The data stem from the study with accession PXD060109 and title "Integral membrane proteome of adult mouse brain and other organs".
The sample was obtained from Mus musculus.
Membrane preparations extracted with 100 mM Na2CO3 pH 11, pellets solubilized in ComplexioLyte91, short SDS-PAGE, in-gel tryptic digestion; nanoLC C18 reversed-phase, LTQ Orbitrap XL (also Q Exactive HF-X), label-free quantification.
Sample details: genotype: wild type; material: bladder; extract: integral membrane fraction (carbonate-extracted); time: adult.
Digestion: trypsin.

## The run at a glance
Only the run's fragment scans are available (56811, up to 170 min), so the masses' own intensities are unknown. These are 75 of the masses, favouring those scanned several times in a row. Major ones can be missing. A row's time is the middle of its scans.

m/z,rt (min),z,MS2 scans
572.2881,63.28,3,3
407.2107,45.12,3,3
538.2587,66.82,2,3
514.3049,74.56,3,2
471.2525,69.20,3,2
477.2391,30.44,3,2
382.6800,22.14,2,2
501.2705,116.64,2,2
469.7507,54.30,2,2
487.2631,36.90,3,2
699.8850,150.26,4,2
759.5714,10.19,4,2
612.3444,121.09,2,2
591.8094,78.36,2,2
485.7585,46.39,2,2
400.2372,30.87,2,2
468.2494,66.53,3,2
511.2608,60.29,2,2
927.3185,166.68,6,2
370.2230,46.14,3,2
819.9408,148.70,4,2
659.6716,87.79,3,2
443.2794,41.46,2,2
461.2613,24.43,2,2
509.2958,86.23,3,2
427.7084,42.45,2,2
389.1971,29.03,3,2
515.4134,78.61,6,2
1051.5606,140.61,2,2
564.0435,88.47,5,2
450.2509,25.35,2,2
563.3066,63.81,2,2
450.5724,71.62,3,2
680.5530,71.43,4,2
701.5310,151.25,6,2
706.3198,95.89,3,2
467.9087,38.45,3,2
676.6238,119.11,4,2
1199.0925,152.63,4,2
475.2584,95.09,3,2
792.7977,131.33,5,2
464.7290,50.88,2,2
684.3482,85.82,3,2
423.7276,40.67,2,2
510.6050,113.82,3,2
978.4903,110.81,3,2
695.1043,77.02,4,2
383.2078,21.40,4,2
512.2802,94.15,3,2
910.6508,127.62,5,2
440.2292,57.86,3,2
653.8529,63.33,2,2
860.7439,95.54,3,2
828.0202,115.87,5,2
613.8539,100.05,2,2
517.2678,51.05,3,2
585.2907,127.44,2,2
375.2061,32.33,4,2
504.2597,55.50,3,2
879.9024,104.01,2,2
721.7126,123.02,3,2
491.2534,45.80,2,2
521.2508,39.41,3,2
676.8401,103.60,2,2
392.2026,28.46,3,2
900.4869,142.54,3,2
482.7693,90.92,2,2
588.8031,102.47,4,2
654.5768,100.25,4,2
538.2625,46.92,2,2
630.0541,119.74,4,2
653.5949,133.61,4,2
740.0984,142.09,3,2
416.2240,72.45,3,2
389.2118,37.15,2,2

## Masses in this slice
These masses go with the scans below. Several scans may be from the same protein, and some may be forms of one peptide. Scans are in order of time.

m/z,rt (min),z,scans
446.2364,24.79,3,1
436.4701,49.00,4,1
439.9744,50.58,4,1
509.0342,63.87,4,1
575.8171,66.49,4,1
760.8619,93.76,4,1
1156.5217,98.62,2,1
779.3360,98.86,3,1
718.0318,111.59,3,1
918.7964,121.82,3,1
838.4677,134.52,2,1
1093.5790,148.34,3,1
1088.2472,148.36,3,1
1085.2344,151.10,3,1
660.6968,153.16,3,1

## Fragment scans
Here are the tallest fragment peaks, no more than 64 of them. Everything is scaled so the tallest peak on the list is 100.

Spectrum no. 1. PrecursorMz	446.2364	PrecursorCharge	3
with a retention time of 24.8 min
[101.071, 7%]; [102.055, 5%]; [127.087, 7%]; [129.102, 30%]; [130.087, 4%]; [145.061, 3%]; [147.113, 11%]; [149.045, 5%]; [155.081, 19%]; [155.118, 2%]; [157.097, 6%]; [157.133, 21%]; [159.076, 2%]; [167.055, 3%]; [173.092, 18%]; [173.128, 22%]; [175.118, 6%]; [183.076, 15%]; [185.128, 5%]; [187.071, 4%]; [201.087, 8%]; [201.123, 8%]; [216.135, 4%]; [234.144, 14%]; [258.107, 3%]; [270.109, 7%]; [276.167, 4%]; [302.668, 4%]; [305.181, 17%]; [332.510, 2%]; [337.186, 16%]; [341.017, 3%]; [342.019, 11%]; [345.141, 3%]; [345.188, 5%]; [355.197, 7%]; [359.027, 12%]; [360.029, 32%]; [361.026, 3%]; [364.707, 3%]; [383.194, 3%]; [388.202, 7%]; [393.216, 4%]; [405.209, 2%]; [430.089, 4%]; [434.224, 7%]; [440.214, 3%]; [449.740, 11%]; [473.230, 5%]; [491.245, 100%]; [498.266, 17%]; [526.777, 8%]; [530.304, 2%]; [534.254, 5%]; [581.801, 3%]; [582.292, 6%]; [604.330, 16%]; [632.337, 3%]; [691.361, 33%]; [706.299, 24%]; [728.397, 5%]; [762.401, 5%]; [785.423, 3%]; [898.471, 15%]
Candidate: GVQGPP(+15.99)GPTGKP(+15.99)GR
Estimated confidence: 75%
Peak labels:
imm Q 101.071
a(2) 129.102
b(2) 157.097
y(1) 175.118
y(3) 345.188
y(7)(2+) 364.707
y(8)(2+) 393.216
y(9)(2+) 449.740
y(10)(2+) 498.266
y(11)(2+) 526.777
y(5) 530.304
b(13)(2+) 581.801
y(12)-17(2+) 582.292
y(7) 728.397
y(8) 785.423
y(9) 898.471

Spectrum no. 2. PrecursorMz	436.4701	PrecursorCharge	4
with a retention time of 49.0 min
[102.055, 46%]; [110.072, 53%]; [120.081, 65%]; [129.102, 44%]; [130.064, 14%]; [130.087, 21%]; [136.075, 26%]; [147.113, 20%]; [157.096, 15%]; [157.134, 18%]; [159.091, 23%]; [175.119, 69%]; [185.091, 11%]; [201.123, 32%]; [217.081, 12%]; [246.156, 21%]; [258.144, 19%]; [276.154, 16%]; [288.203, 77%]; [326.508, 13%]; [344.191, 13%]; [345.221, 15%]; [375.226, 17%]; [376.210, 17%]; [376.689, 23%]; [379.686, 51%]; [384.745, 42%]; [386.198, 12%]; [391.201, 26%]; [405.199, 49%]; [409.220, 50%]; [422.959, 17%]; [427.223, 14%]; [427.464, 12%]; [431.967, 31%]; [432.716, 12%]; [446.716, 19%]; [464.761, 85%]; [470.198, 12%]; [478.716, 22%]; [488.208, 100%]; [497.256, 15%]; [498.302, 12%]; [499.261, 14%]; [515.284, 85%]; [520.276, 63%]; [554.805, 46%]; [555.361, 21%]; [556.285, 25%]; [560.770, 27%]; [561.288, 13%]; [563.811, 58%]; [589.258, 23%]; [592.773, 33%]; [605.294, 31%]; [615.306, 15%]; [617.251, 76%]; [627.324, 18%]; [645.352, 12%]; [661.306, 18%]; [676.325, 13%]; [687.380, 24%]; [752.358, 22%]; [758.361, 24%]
Candidate: TRDDEPTC(+57.02)GRPLGIR
Estimated confidence: 99%
Peak labels:
imm E 102.055
y(1) 175.119
y(2) 288.203
y(3) 345.221
y(10)(3+) 376.210
y(7)(2+) 384.745
parent-18(4+) 431.967
y(8)(2+) 464.761
b(4)-18 470.198
b(4) 488.208
y(9)(2+) 515.284
y(10)-18(2+) 554.805
y(5) 555.361
y(10)(2+) 563.811
a(5) 589.258
b(5) 617.251

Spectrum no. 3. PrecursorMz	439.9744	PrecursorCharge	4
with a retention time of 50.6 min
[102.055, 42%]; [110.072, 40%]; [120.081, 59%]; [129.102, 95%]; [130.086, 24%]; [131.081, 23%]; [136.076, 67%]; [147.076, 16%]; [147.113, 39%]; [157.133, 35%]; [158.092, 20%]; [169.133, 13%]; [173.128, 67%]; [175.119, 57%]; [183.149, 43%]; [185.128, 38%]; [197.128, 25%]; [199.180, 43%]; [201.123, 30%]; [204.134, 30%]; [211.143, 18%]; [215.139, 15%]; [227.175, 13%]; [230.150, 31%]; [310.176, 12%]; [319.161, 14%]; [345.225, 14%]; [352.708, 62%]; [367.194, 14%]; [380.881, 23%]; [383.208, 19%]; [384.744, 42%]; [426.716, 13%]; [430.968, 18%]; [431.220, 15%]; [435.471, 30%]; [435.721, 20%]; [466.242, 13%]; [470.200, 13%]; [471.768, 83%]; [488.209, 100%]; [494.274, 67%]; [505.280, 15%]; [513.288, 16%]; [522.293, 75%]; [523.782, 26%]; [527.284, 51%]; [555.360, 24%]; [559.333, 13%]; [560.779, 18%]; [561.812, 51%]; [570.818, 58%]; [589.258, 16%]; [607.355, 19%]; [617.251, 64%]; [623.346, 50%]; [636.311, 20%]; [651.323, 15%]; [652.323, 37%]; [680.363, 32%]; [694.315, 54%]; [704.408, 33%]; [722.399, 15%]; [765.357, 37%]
Compared with scan 2, this peptide measures about 14.02 Da heavier. The peaks in common include scan 2's b(4), b(5), y(1), y(3), y(5) and y(7)(2+). Moved by the same mass, divided by the ion's charge: scan 2's y(8)(2+) to 471.768, y(9)(2+) to 522.293, y(10)(2+) to 570.818, y(10)(3+) to 380.881.
Candidate: TRDDEPTC(+71.04)GRPLGIR
Estimated confidence: 90%
Peak labels:
imm E 102.055
y(1)-17 158.092
y(1) 175.119
y(3) 345.225
y(10)(3+) 380.881
y(7)(2+) 384.744
parent-18(4+) 435.471
parent-17(4+) 435.721
b(4)-18 470.200
y(8)(2+) 471.768
b(4) 488.209
y(9)-18(2+) 513.288
y(9)(2+) 522.293
y(5) 555.360
y(10)-18(2+) 561.812
y(10)(2+) 570.818
a(5) 589.258
b(5) 617.251

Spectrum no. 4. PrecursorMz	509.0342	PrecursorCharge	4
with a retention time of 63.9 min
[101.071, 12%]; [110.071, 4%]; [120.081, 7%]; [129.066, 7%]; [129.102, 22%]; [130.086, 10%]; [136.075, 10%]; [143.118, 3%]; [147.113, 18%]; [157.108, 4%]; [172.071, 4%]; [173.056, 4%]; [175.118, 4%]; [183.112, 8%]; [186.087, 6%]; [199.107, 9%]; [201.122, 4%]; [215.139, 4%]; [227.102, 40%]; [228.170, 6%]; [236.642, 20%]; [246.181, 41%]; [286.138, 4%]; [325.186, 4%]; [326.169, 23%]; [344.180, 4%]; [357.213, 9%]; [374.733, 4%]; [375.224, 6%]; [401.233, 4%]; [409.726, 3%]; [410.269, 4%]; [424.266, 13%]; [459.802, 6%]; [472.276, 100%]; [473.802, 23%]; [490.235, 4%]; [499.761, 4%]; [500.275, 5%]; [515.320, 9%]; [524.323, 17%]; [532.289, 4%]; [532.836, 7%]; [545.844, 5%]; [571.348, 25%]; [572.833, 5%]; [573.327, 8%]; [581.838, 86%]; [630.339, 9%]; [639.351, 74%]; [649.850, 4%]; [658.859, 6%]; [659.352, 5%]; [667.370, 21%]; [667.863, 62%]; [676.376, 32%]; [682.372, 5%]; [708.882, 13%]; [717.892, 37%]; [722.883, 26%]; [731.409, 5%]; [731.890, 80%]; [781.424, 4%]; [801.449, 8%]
Candidate: RPLRPQVVTDDGQVPEVK
Estimated confidence: 99%
Peak labels:
imm Q 101.071
y(1)-18 129.102
y(1)-17 130.086
y(1) 147.113
internal DG 173.056
b(4)(3+) 175.118
internal VT-18 183.112
internal GQ 186.087
internal PE-28 199.107
internal VT 201.122
internal PE 227.102
y(2)-18 228.170
y(4)(2+) 236.642
y(2) 246.181
internal PQV 325.186
internal VPE 326.169
y(3)-18 357.213
b(6)(2+) 374.733
y(3) 375.224
b(7)(2+) 424.266
y(4) 472.276
b(8)(2+) 473.802
b(9)-18(2+) 515.320
b(9)(2+) 524.323
y(5) 571.348
b(10)-18(2+) 572.833
b(10)-17(2+) 573.327
b(10)(2+) 581.838
b(11)(2+) 639.351
b(12)-18(2+) 658.859
b(12)-17(2+) 659.352
b(12)(2+) 667.863
y(6)-17 682.372
b(13)-18(2+) 722.883
b(13)(2+) 731.890
b(14)(2+) 781.424

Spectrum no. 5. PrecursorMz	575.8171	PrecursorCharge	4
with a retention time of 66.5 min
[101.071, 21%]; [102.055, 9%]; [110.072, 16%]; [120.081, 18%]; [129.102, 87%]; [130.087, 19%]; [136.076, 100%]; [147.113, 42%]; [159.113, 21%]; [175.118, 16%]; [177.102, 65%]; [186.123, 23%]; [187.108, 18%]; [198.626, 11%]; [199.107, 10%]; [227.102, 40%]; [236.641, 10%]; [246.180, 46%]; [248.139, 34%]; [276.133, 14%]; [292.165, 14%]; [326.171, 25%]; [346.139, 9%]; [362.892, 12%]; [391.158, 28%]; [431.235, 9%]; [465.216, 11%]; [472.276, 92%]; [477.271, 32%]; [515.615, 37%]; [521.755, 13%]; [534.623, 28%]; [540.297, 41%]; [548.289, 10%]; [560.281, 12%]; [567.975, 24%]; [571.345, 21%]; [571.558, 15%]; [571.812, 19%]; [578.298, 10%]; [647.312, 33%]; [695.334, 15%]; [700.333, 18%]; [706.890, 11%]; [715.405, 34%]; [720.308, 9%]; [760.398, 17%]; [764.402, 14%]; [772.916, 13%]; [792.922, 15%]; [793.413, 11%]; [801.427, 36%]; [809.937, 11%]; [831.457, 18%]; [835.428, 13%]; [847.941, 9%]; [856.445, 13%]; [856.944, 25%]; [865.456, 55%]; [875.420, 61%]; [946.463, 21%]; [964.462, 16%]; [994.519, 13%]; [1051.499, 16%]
Against scan 4, the neutral mass is about 267.13 Da heavier. Recurring here: scan 4's y(1), y(2), y(4), y(4)(2+) and y(5). Moved by the same mass, divided by the ion's charge: scan 4's b(10)(2+) to 715.405 (b(12)(2+) here), b(11)(2+) to 772.916 (b(13)(2+) here), b(12)(2+) to 801.427 (b(14)(2+) here), b(13)(2+) to 865.456 (b(15)(2+) here).
Candidate: (-17.03)-QRRPLRPQVVTDDGQVPEVK
Estimated confidence: 90%
Peak labels:
imm Q 101.071
imm E 102.055
y(1)-18 129.102
y(1)-17 130.087
y(1) 147.113
y(4)(2+) 236.641
y(2) 246.180
internal VPE 326.171
y(4) 472.276
b(12)(3+) 477.271
b(13)(3+) 515.615
b(14)(3+) 534.623
y(5) 571.345
parent-17(4+) 571.558
parent-17(4+)+i 571.812
b(12)-17(2+) 706.890
b(12)(2+) 715.405
b(13)-17(2+) 764.402
b(13)(2+) 772.916
b(14)-17(2+) 792.922
b(14)(2+) 801.427
b(15)-18(2+) 856.445
b(15)-17(2+) 856.944
b(15)(2+) 865.456

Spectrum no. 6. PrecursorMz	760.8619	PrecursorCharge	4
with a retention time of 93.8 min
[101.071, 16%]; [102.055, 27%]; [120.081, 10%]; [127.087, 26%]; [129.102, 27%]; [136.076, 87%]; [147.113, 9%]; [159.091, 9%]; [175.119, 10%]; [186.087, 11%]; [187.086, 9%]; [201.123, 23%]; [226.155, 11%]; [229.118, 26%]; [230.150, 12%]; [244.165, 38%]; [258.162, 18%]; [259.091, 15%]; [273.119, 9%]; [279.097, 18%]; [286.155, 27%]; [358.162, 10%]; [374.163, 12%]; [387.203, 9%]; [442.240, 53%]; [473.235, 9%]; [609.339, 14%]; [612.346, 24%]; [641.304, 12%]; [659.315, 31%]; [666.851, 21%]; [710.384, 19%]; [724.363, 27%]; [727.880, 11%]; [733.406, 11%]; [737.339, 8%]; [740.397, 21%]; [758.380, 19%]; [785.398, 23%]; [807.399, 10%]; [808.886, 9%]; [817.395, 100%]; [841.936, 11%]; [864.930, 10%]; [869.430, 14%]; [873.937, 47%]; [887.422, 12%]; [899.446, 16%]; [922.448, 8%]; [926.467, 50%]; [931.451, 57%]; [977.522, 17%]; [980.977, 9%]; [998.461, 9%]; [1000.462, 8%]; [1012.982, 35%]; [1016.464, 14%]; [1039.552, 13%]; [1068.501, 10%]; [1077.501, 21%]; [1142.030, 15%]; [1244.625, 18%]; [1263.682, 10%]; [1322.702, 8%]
Candidate: VWTSGQVEEYDLDADDINSRVEM(+15.99)KPK
Estimated confidence: 99%
Peak labels:
imm Q 101.071
imm E 102.055
y(1)-18 129.102
imm Y 136.076
y(1) 147.113
imm W 159.091
internal GQ 186.087
internal VE-28 201.123
y(2)-18 226.155
internal VE 229.118
y(2) 244.165
a(2) 258.162
internal EE 259.091
internal SGQ 273.119
internal YD 279.097
b(2) 286.155
internal VEE 358.162
b(3) 387.203
y(10)(2+) 609.339
b(6)-18 641.304
b(6) 659.315
y(11)(2+) 666.851
y(12)(2+) 724.363
b(7) 758.380
y(14)-64(2+) 785.398
y(14)-17(2+) 808.886
y(14)(2+) 817.395
y(15)-64(2+) 841.936
y(15)-18(2+) 864.930
y(15)(2+) 873.937
b(8) 887.422
y(16)-64(2+) 899.446
y(16)-18(2+) 922.448
y(16)(2+) 931.451
y(17)-64(2+) 980.977
b(9)-18 998.461
y(17)(2+) 1012.982
b(9) 1016.464
y(18)-18(2+) 1068.501
y(18)(2+) 1077.501
y(19)(2+) 1142.030

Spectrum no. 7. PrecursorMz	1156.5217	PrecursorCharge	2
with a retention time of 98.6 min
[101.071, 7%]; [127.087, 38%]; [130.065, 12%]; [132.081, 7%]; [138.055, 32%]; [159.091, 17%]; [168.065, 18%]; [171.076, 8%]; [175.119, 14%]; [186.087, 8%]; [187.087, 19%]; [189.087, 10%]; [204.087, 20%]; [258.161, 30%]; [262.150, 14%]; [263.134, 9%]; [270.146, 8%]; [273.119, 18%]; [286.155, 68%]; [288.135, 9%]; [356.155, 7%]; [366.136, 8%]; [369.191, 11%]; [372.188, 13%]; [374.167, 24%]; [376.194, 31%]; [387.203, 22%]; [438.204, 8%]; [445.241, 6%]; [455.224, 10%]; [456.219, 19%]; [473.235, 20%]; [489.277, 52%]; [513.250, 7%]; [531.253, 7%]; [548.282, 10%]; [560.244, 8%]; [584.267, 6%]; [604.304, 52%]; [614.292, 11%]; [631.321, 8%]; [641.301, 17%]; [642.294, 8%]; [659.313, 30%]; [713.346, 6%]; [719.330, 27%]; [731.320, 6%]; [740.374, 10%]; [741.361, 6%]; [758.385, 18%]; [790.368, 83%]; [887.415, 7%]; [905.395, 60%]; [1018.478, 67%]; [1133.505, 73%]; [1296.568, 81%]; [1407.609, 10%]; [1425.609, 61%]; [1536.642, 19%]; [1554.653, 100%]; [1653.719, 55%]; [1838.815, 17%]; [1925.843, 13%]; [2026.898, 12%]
Compared with scan 6, the neutral mass is about 728.39 Da lighter. Shared peaks include scan 6's b(2), b(3), b(6) and b(7).
Candidate: VWTSGQVEEYDLDADDINSR
Estimated confidence: 99%
Peak labels:
imm Q 101.071
imm W 159.091
internal TS-18 171.076
y(1) 175.119
internal GQ 186.087
internal TS 189.087
a(2) 258.161
y(2) 262.150
internal SGQ 273.119
b(2) 286.155
internal WT 288.135
b(3)-18 369.191
internal SGQV 372.188
internal TSGQ 374.167
y(3) 376.194
b(3) 387.203
b(4)-18 456.219
y(4) 489.277
b(5)-18 513.250
b(5) 531.253
y(5) 604.304
a(6) 631.321
b(6)-18 641.301
b(6) 659.313
y(6) 719.330
b(7)-18 740.374
b(7)-17 741.361
b(7) 758.385
y(7) 790.368
y(8) 905.395
y(9) 1018.478
y(10) 1133.505
y(11) 1296.568
y(12)-18 1407.609
y(12) 1425.609
y(13)-18 1536.642
y(13) 1554.653
y(14) 1653.719
y(16) 1838.815
y(17) 1925.843
y(18) 2026.898

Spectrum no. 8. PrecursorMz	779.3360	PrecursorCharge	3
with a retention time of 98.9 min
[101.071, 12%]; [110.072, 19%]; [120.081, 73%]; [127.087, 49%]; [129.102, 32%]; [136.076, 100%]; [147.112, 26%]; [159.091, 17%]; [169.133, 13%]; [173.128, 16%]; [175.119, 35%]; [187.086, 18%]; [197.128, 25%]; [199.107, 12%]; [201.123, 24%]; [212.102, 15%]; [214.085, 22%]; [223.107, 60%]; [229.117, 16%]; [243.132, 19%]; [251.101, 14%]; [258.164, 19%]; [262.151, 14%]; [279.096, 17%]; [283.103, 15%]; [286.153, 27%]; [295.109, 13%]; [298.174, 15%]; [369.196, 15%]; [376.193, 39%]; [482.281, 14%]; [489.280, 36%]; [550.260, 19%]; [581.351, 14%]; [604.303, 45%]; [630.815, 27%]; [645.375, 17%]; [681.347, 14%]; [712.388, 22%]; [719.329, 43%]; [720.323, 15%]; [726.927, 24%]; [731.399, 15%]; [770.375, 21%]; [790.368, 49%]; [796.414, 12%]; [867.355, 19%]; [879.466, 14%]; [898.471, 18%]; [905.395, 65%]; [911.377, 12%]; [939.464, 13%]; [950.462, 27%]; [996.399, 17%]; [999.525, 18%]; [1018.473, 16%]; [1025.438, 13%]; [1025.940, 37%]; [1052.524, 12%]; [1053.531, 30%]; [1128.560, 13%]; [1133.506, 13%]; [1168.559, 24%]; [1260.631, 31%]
Relative to scan 7, the neutral mass is about 23.96 Da heavier. Recurring here: scan 7's y(3), y(4), y(5), y(6), y(7), y(8), y(9) and y(10).
Candidate: VWTSGQVEEYDLDADDINSR, carrying an aluminium ion in place of three protons (+23.958 Da) at an undetermined site
Estimated confidence: 90%
Peak labels:
imm Q 101.071
imm Y 136.076
imm W 159.091
y(1) 175.119
a(2) 258.164
y(2) 262.151
b(2) 286.153
b(3)-18 369.196
y(3) 376.193
y(4) 489.280
y(5) 604.303
y(6) 719.329
y(7) 790.368
y(8) 905.395
b(8) 911.377
y(9) 1018.473
y(10) 1133.506

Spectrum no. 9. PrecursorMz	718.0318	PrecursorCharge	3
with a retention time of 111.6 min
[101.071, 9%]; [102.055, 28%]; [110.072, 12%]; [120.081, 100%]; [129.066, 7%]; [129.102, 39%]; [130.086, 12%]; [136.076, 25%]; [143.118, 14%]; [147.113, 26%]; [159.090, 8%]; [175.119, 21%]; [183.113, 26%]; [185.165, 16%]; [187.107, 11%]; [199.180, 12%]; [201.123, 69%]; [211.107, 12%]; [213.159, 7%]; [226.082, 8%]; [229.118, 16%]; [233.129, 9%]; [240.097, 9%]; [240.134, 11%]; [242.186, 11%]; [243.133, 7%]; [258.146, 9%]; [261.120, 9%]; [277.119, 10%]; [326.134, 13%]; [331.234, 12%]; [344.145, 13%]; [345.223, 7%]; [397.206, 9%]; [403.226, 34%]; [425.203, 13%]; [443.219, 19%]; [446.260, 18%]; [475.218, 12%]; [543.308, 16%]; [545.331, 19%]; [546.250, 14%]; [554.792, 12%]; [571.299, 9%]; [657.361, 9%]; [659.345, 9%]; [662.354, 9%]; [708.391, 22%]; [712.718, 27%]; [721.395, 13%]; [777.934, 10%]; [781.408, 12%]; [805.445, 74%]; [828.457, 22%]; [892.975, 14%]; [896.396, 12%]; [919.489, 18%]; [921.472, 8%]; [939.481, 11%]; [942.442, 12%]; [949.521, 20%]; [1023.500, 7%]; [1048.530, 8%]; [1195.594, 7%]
Candidate: EVDVEKVSAFENPYVDAIK
Estimated confidence: 99%
Peak labels:
a(1) 102.055
imm F 120.081
y(1)-18 129.102
y(1)-17 130.086
imm Y 136.076
y(1) 147.113
internal VS 187.107
a(2) 201.123
b(2)-18 211.107
b(2) 229.118
internal EK-18 240.134
y(2)-18 242.186
internal EK 258.146
internal FE 277.119
b(3)-18 326.134
y(3) 331.234
b(3) 344.145
y(7)(2+) 403.226
b(4)-18 425.203
y(4) 446.260
internal PYVD 475.218
y(5) 545.331
y(6) 708.391
b(7)-18 781.408
y(7) 805.445
y(8) 919.489
b(9)-18 939.481
y(9) 1048.530
y(10) 1195.594

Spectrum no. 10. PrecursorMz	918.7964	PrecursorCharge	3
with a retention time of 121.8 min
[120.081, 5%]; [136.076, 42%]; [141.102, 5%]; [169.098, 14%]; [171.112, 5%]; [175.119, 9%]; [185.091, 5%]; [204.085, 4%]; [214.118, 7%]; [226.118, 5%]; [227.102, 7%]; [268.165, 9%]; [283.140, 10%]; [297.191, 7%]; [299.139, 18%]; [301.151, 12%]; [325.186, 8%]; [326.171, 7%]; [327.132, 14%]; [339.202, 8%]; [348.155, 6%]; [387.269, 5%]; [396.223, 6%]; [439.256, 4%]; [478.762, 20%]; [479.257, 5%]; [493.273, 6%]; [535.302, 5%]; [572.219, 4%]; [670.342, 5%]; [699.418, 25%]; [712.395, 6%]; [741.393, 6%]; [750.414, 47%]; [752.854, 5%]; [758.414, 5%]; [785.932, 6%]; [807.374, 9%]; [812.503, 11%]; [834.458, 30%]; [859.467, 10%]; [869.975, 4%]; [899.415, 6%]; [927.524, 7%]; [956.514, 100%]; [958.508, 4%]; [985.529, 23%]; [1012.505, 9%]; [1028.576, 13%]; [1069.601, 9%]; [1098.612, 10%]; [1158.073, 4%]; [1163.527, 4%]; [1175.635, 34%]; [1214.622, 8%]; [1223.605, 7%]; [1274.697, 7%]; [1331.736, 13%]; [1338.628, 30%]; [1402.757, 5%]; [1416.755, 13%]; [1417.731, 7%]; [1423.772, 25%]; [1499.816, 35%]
Candidate: YYLNDLDRVADPSYLPTQQDVLR
Estimated confidence: 90%
Peak labels:
imm Y 136.076
y(1) 175.119
a(2) 299.139
b(2) 327.132
internal PSY 348.155
y(3) 387.269
y(8)(2+) 478.762
y(9)(2+) 535.302
y(6)-17 741.393
b(13)-18(2+) 752.854
y(6) 758.414
y(7) 859.467
y(8) 956.514
y(9) 1069.601
y(20)(2+) 1158.073
y(21)(2+) 1214.622
b(10) 1223.605
b(11) 1338.628
y(12) 1416.755
Likely also present: VAPAPAGVFTDIPISNIR, 2+, precursor 919.51. Ions: b(2) 171.112, b(3) 268.165, b(4) 339.202, y(6) 699.418, y(8) 927.524, y(9) 1028.576, y(10) 1175.635, y(12) 1331.736, y(13) 1402.757, y(14) 1499.816

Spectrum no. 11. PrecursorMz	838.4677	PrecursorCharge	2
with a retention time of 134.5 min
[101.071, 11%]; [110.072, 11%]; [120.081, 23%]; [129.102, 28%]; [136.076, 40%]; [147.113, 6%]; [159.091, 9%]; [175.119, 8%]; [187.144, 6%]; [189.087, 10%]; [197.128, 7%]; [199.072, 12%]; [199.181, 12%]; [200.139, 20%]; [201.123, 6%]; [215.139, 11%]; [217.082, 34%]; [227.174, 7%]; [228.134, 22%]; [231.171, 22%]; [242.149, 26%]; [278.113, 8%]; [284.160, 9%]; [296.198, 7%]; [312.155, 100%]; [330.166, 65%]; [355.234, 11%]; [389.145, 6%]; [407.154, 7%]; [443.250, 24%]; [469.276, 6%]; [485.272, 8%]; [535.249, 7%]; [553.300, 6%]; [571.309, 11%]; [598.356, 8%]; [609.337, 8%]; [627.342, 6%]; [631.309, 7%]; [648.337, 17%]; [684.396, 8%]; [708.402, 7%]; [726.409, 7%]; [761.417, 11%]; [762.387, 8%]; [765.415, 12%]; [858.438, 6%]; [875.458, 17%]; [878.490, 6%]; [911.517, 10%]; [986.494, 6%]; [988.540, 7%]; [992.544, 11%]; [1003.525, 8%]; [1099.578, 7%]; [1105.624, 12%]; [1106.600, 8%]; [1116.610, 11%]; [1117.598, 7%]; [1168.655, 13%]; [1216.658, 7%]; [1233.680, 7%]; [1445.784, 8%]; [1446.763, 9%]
Candidate: DTILQLNLKEYNLV
Estimated confidence: 99%
Peak labels:
imm Q 101.071
imm Y 136.076
internal TI-28 187.144
a(2) 189.087
internal TI-18 197.128
b(2)-18 199.072
internal IL-28 199.181
internal LN-28 200.139
internal TI 215.139
b(2) 217.082
internal IL 227.174
internal LN 228.134
y(2) 231.171
internal LQ 242.149
internal YN 278.113
b(3)-18 312.155
b(3) 330.166
internal ILQ 355.234
internal EYN-18 389.145
internal EYN 407.154
b(4) 443.250
internal LQLN 469.276
internal NLKE 485.272
internal KEYN 535.249
b(5)-18 553.300
b(5) 571.309
b(6) 684.396
y(6) 765.415
y(7) 878.490
b(8) 911.517
y(8) 992.544
y(9) 1105.624
b(10) 1168.655
y(10)-17 1216.658
y(10) 1233.680

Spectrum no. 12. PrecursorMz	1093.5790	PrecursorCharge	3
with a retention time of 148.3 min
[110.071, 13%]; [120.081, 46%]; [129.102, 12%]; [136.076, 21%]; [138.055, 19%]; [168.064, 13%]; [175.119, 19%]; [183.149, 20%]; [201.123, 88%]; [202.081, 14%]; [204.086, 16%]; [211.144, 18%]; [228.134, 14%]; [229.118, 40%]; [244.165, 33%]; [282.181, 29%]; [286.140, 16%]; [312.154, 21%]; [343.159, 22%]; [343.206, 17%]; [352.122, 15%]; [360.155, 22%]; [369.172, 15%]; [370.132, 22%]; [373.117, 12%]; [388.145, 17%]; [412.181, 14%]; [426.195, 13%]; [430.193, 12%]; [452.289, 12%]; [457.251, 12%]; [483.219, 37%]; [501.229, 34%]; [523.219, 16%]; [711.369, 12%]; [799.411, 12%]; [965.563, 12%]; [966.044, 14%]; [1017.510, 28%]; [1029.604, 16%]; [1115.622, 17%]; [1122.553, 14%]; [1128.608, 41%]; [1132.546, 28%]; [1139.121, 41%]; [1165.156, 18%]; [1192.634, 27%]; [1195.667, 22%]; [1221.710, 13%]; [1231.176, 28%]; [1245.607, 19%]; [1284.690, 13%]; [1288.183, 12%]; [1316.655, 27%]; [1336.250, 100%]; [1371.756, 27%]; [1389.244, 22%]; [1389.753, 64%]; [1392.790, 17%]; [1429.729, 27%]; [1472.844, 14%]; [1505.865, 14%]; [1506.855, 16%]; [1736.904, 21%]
Candidate: DLGGSAPLAIGLSVALGH(+15.99)LLAIDYTGC(+57.02)GINPAR
Estimated confidence: 30%
Peak labels:
imm H 110.071
imm Y 136.076
y(1) 175.119
a(2) 201.123
internal GGS 202.081
internal LGG 228.134
b(2) 229.118
internal APL 282.181
b(3) 286.140
b(4) 343.159
y(3) 343.206
b(5)-18 412.181
b(5) 430.193
internal PLAIG 452.289
y(4) 457.251
b(6)-18 483.219
b(6) 501.229
b(8) 711.369
y(23)(2+) 1192.634
y(25)(2+) 1284.690
y(27)(2+) 1389.753

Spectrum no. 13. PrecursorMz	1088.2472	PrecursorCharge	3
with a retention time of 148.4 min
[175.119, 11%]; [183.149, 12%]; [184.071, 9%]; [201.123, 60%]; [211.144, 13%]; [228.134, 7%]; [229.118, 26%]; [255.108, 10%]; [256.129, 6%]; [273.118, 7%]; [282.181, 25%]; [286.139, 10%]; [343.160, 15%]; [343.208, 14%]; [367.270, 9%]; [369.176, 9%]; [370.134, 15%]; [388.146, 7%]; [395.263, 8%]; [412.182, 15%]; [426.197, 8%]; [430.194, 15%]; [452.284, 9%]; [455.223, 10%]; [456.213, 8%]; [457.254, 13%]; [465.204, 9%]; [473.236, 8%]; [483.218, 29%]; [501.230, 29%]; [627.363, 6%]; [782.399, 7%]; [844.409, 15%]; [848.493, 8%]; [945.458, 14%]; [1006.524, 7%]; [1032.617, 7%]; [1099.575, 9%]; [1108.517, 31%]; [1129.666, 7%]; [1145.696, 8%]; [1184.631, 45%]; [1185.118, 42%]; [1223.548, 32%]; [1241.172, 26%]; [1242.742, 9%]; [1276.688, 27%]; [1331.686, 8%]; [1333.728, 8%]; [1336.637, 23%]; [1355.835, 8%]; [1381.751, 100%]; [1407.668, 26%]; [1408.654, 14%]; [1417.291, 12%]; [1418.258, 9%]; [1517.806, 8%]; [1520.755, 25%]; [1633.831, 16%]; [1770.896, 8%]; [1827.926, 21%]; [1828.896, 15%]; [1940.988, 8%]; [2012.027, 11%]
Candidate: DLGGSAPLAIGLSVALGHLLAIDYTGC(+57.02)GINPAR
Estimated confidence: 99%
Peak labels:
y(1) 175.119
internal PL-28 183.149
a(2) 201.123
internal PL 211.144
internal IN 228.134
b(2) 229.118
internal SAP 256.129
internal GGSA 273.118
internal APL 282.181
b(3) 286.139
b(4) 343.160
y(3) 343.208
internal PLAI 395.263
b(5)-18 412.182
b(5) 430.194
internal PLAIG 452.284
y(4) 457.254
y(9)(2+) 473.236
b(6)-18 483.218
b(6) 501.230
y(6) 627.363
b(9) 782.399
y(8) 844.409
y(9) 945.458
y(19)(2+) 1006.524
y(21)(2+) 1099.575
y(10) 1108.517
y(23)(2+) 1184.631
y(11) 1223.548
y(24)(2+) 1241.172
y(25)(2+) 1276.688
y(12) 1336.637
y(27)(2+) 1381.751
y(13) 1407.668
y(28)(2+) 1417.291
y(31)(2+) 1517.806
y(14) 1520.755
y(15) 1633.831
y(16) 1770.896
y(17) 1827.926
y(18) 1940.988
y(19) 2012.027

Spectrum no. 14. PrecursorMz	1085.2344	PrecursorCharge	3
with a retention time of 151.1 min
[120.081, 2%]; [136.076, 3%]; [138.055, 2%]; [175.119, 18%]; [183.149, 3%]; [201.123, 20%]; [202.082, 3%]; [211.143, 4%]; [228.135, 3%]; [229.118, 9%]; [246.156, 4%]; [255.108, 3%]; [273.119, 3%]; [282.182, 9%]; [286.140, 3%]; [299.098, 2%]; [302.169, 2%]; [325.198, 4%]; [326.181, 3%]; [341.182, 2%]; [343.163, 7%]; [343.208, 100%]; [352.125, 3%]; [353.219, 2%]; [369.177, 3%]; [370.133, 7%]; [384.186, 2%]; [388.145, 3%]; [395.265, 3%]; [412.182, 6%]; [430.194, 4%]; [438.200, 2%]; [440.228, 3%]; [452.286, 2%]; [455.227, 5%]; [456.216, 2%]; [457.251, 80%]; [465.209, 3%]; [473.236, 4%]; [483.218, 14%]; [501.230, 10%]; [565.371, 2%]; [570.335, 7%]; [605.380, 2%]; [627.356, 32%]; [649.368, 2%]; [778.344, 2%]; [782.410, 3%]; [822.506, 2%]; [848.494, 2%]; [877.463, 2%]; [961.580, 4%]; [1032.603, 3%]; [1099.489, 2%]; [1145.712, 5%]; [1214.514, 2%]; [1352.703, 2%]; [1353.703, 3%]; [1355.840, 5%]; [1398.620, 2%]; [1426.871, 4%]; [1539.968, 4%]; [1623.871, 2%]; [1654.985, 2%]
Compared with scan 13, the neutral mass is about 9.04 Da lighter. Recurring here: scan 13's b(4), b(5), b(6), b(9), y(1), y(3), y(4) and y(6). Moved by the same mass: that scan's y(10) to 1099.489, y(11) to 1214.514, y(13) to 1398.620.
Candidate: DLGGSAPLAIGLSVALGHLLAIDYTGC(+47.98)GINPAR
Estimated confidence: 90%
Peak labels:
imm Y 136.076
y(1) 175.119
internal PL-28 183.149
a(2) 201.123
internal GGS 202.082
internal PL 211.143
internal IN 228.135
b(2) 229.118
y(2) 246.156
internal GGSA 273.119
internal APL 282.182
b(3) 286.140
y(3)-18 325.198
y(3)-17 326.181
b(4) 343.163
y(3) 343.208
internal APLA 353.219
internal PLAI 395.265
b(5)-18 412.182
b(5) 430.194
y(4)-17 440.228
internal PLAIG 452.286
y(4) 457.251
a(6) 473.236
b(6)-18 483.218
b(6) 501.230
internal PLAIGL 565.371
y(5) 570.335
y(6) 627.356
y(7) 778.344
b(9) 782.410
y(10) 1099.489
y(11) 1214.514
y(13) 1398.620

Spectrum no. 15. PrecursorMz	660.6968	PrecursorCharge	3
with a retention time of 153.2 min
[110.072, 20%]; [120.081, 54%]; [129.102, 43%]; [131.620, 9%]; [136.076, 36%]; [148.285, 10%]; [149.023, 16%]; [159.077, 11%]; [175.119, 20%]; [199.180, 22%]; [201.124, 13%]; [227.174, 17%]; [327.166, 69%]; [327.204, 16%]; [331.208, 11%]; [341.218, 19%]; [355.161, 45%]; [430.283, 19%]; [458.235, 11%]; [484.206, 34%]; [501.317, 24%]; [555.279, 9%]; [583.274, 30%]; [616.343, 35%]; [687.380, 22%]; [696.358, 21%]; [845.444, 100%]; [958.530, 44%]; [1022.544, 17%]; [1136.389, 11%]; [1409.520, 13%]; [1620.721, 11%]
Candidate: (-17.03)-QSGVEVILNVISAADAVVGR
Estimated confidence: 99%
Peak labels:
internal SA 159.077
y(1) 175.119
internal IL-28 199.180
internal IS 201.124
internal IL 227.174
a(4) 327.166
internal LNV 327.204
y(3) 331.208
internal ILN 341.218
b(4) 355.161
y(4) 430.283
b(5) 484.206
y(5) 501.317
a(6) 555.279
b(6) 583.274
y(6) 616.343
y(7) 687.380
b(7) 696.358
y(9) 845.444
y(10) 958.530
b(10) 1022.544

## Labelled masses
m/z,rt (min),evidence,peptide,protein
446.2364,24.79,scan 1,GVQGPP(+15.99)GPTGKP(+15.99)GR (uncertain),"Col5a1, if the peptide is right"
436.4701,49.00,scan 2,TRDDEPTC(+57.02)GRPLGIR,Apmap
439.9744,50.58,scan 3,TRDDEPTC(+71.04)GRPLGIR,Apmap
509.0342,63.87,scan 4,RPLRPQVVTDDGQVPEVK,Apmap
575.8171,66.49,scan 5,(-17.03)-QRRPLRPQVVTDDGQVPEVK,Apmap
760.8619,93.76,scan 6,VWTSGQVEEYDLDADDINSRVEM(+15.99)KPK,Aqp1
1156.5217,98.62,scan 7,VWTSGQVEEYDLDADDINSR,Aqp1
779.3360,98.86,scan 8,"VWTSGQVEEYDLDADDINSR, carrying an aluminium ion in place of three protons (+23.958 Da) at an undetermined site",Aqp1
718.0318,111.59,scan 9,EVDVEKVSAFENPYVDAIK,Gnaq
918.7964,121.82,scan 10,YYLNDLDRVADPSYLPTQQDVLR,Gnaq
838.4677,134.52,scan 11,DTILQLNLKEYNLV,Gnaq (or a close relative)
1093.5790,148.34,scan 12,DLGGSAPLAIGLSVALGH(+15.99)LLAIDYTGC(+57.02)GINPAR (only a guess),"Aqp1, if the peptide is right"
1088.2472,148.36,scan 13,DLGGSAPLAIGLSVALGHLLAIDYTGC(+57.02)GINPAR,Aqp1
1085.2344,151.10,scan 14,DLGGSAPLAIGLSVALGHLLAIDYTGC(+47.98)GINPAR,Aqp1
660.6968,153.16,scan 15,(-17.03)-QSGVEVILNVISAADAVVGR,Tgm4

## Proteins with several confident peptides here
- Scans 2, 3, 4 and 5: 3 peptides of Adipocyte plasma membrane-associated protein (Apmap, Q9D7N9). These scans cover residues 9-28 and 141-155 of its 415 residues.
- Scans 6, 7, 8, 13 and 14: 3 peptides of Aquaporin-1 (Aqp1, Q02013). These scans cover residues 163-195 and 244-269 of its 269 residues. Scan 12 may belong here too.
- Scans 9, 10 and 11: 3 peptides of Guanine nucleotide-binding protein G(q) subunit alpha (Gnaq, P21279). These scans cover residues 115-133, 159-181 and 346-359 of its 359 residues. 1 of the peptides could also come from a close relative.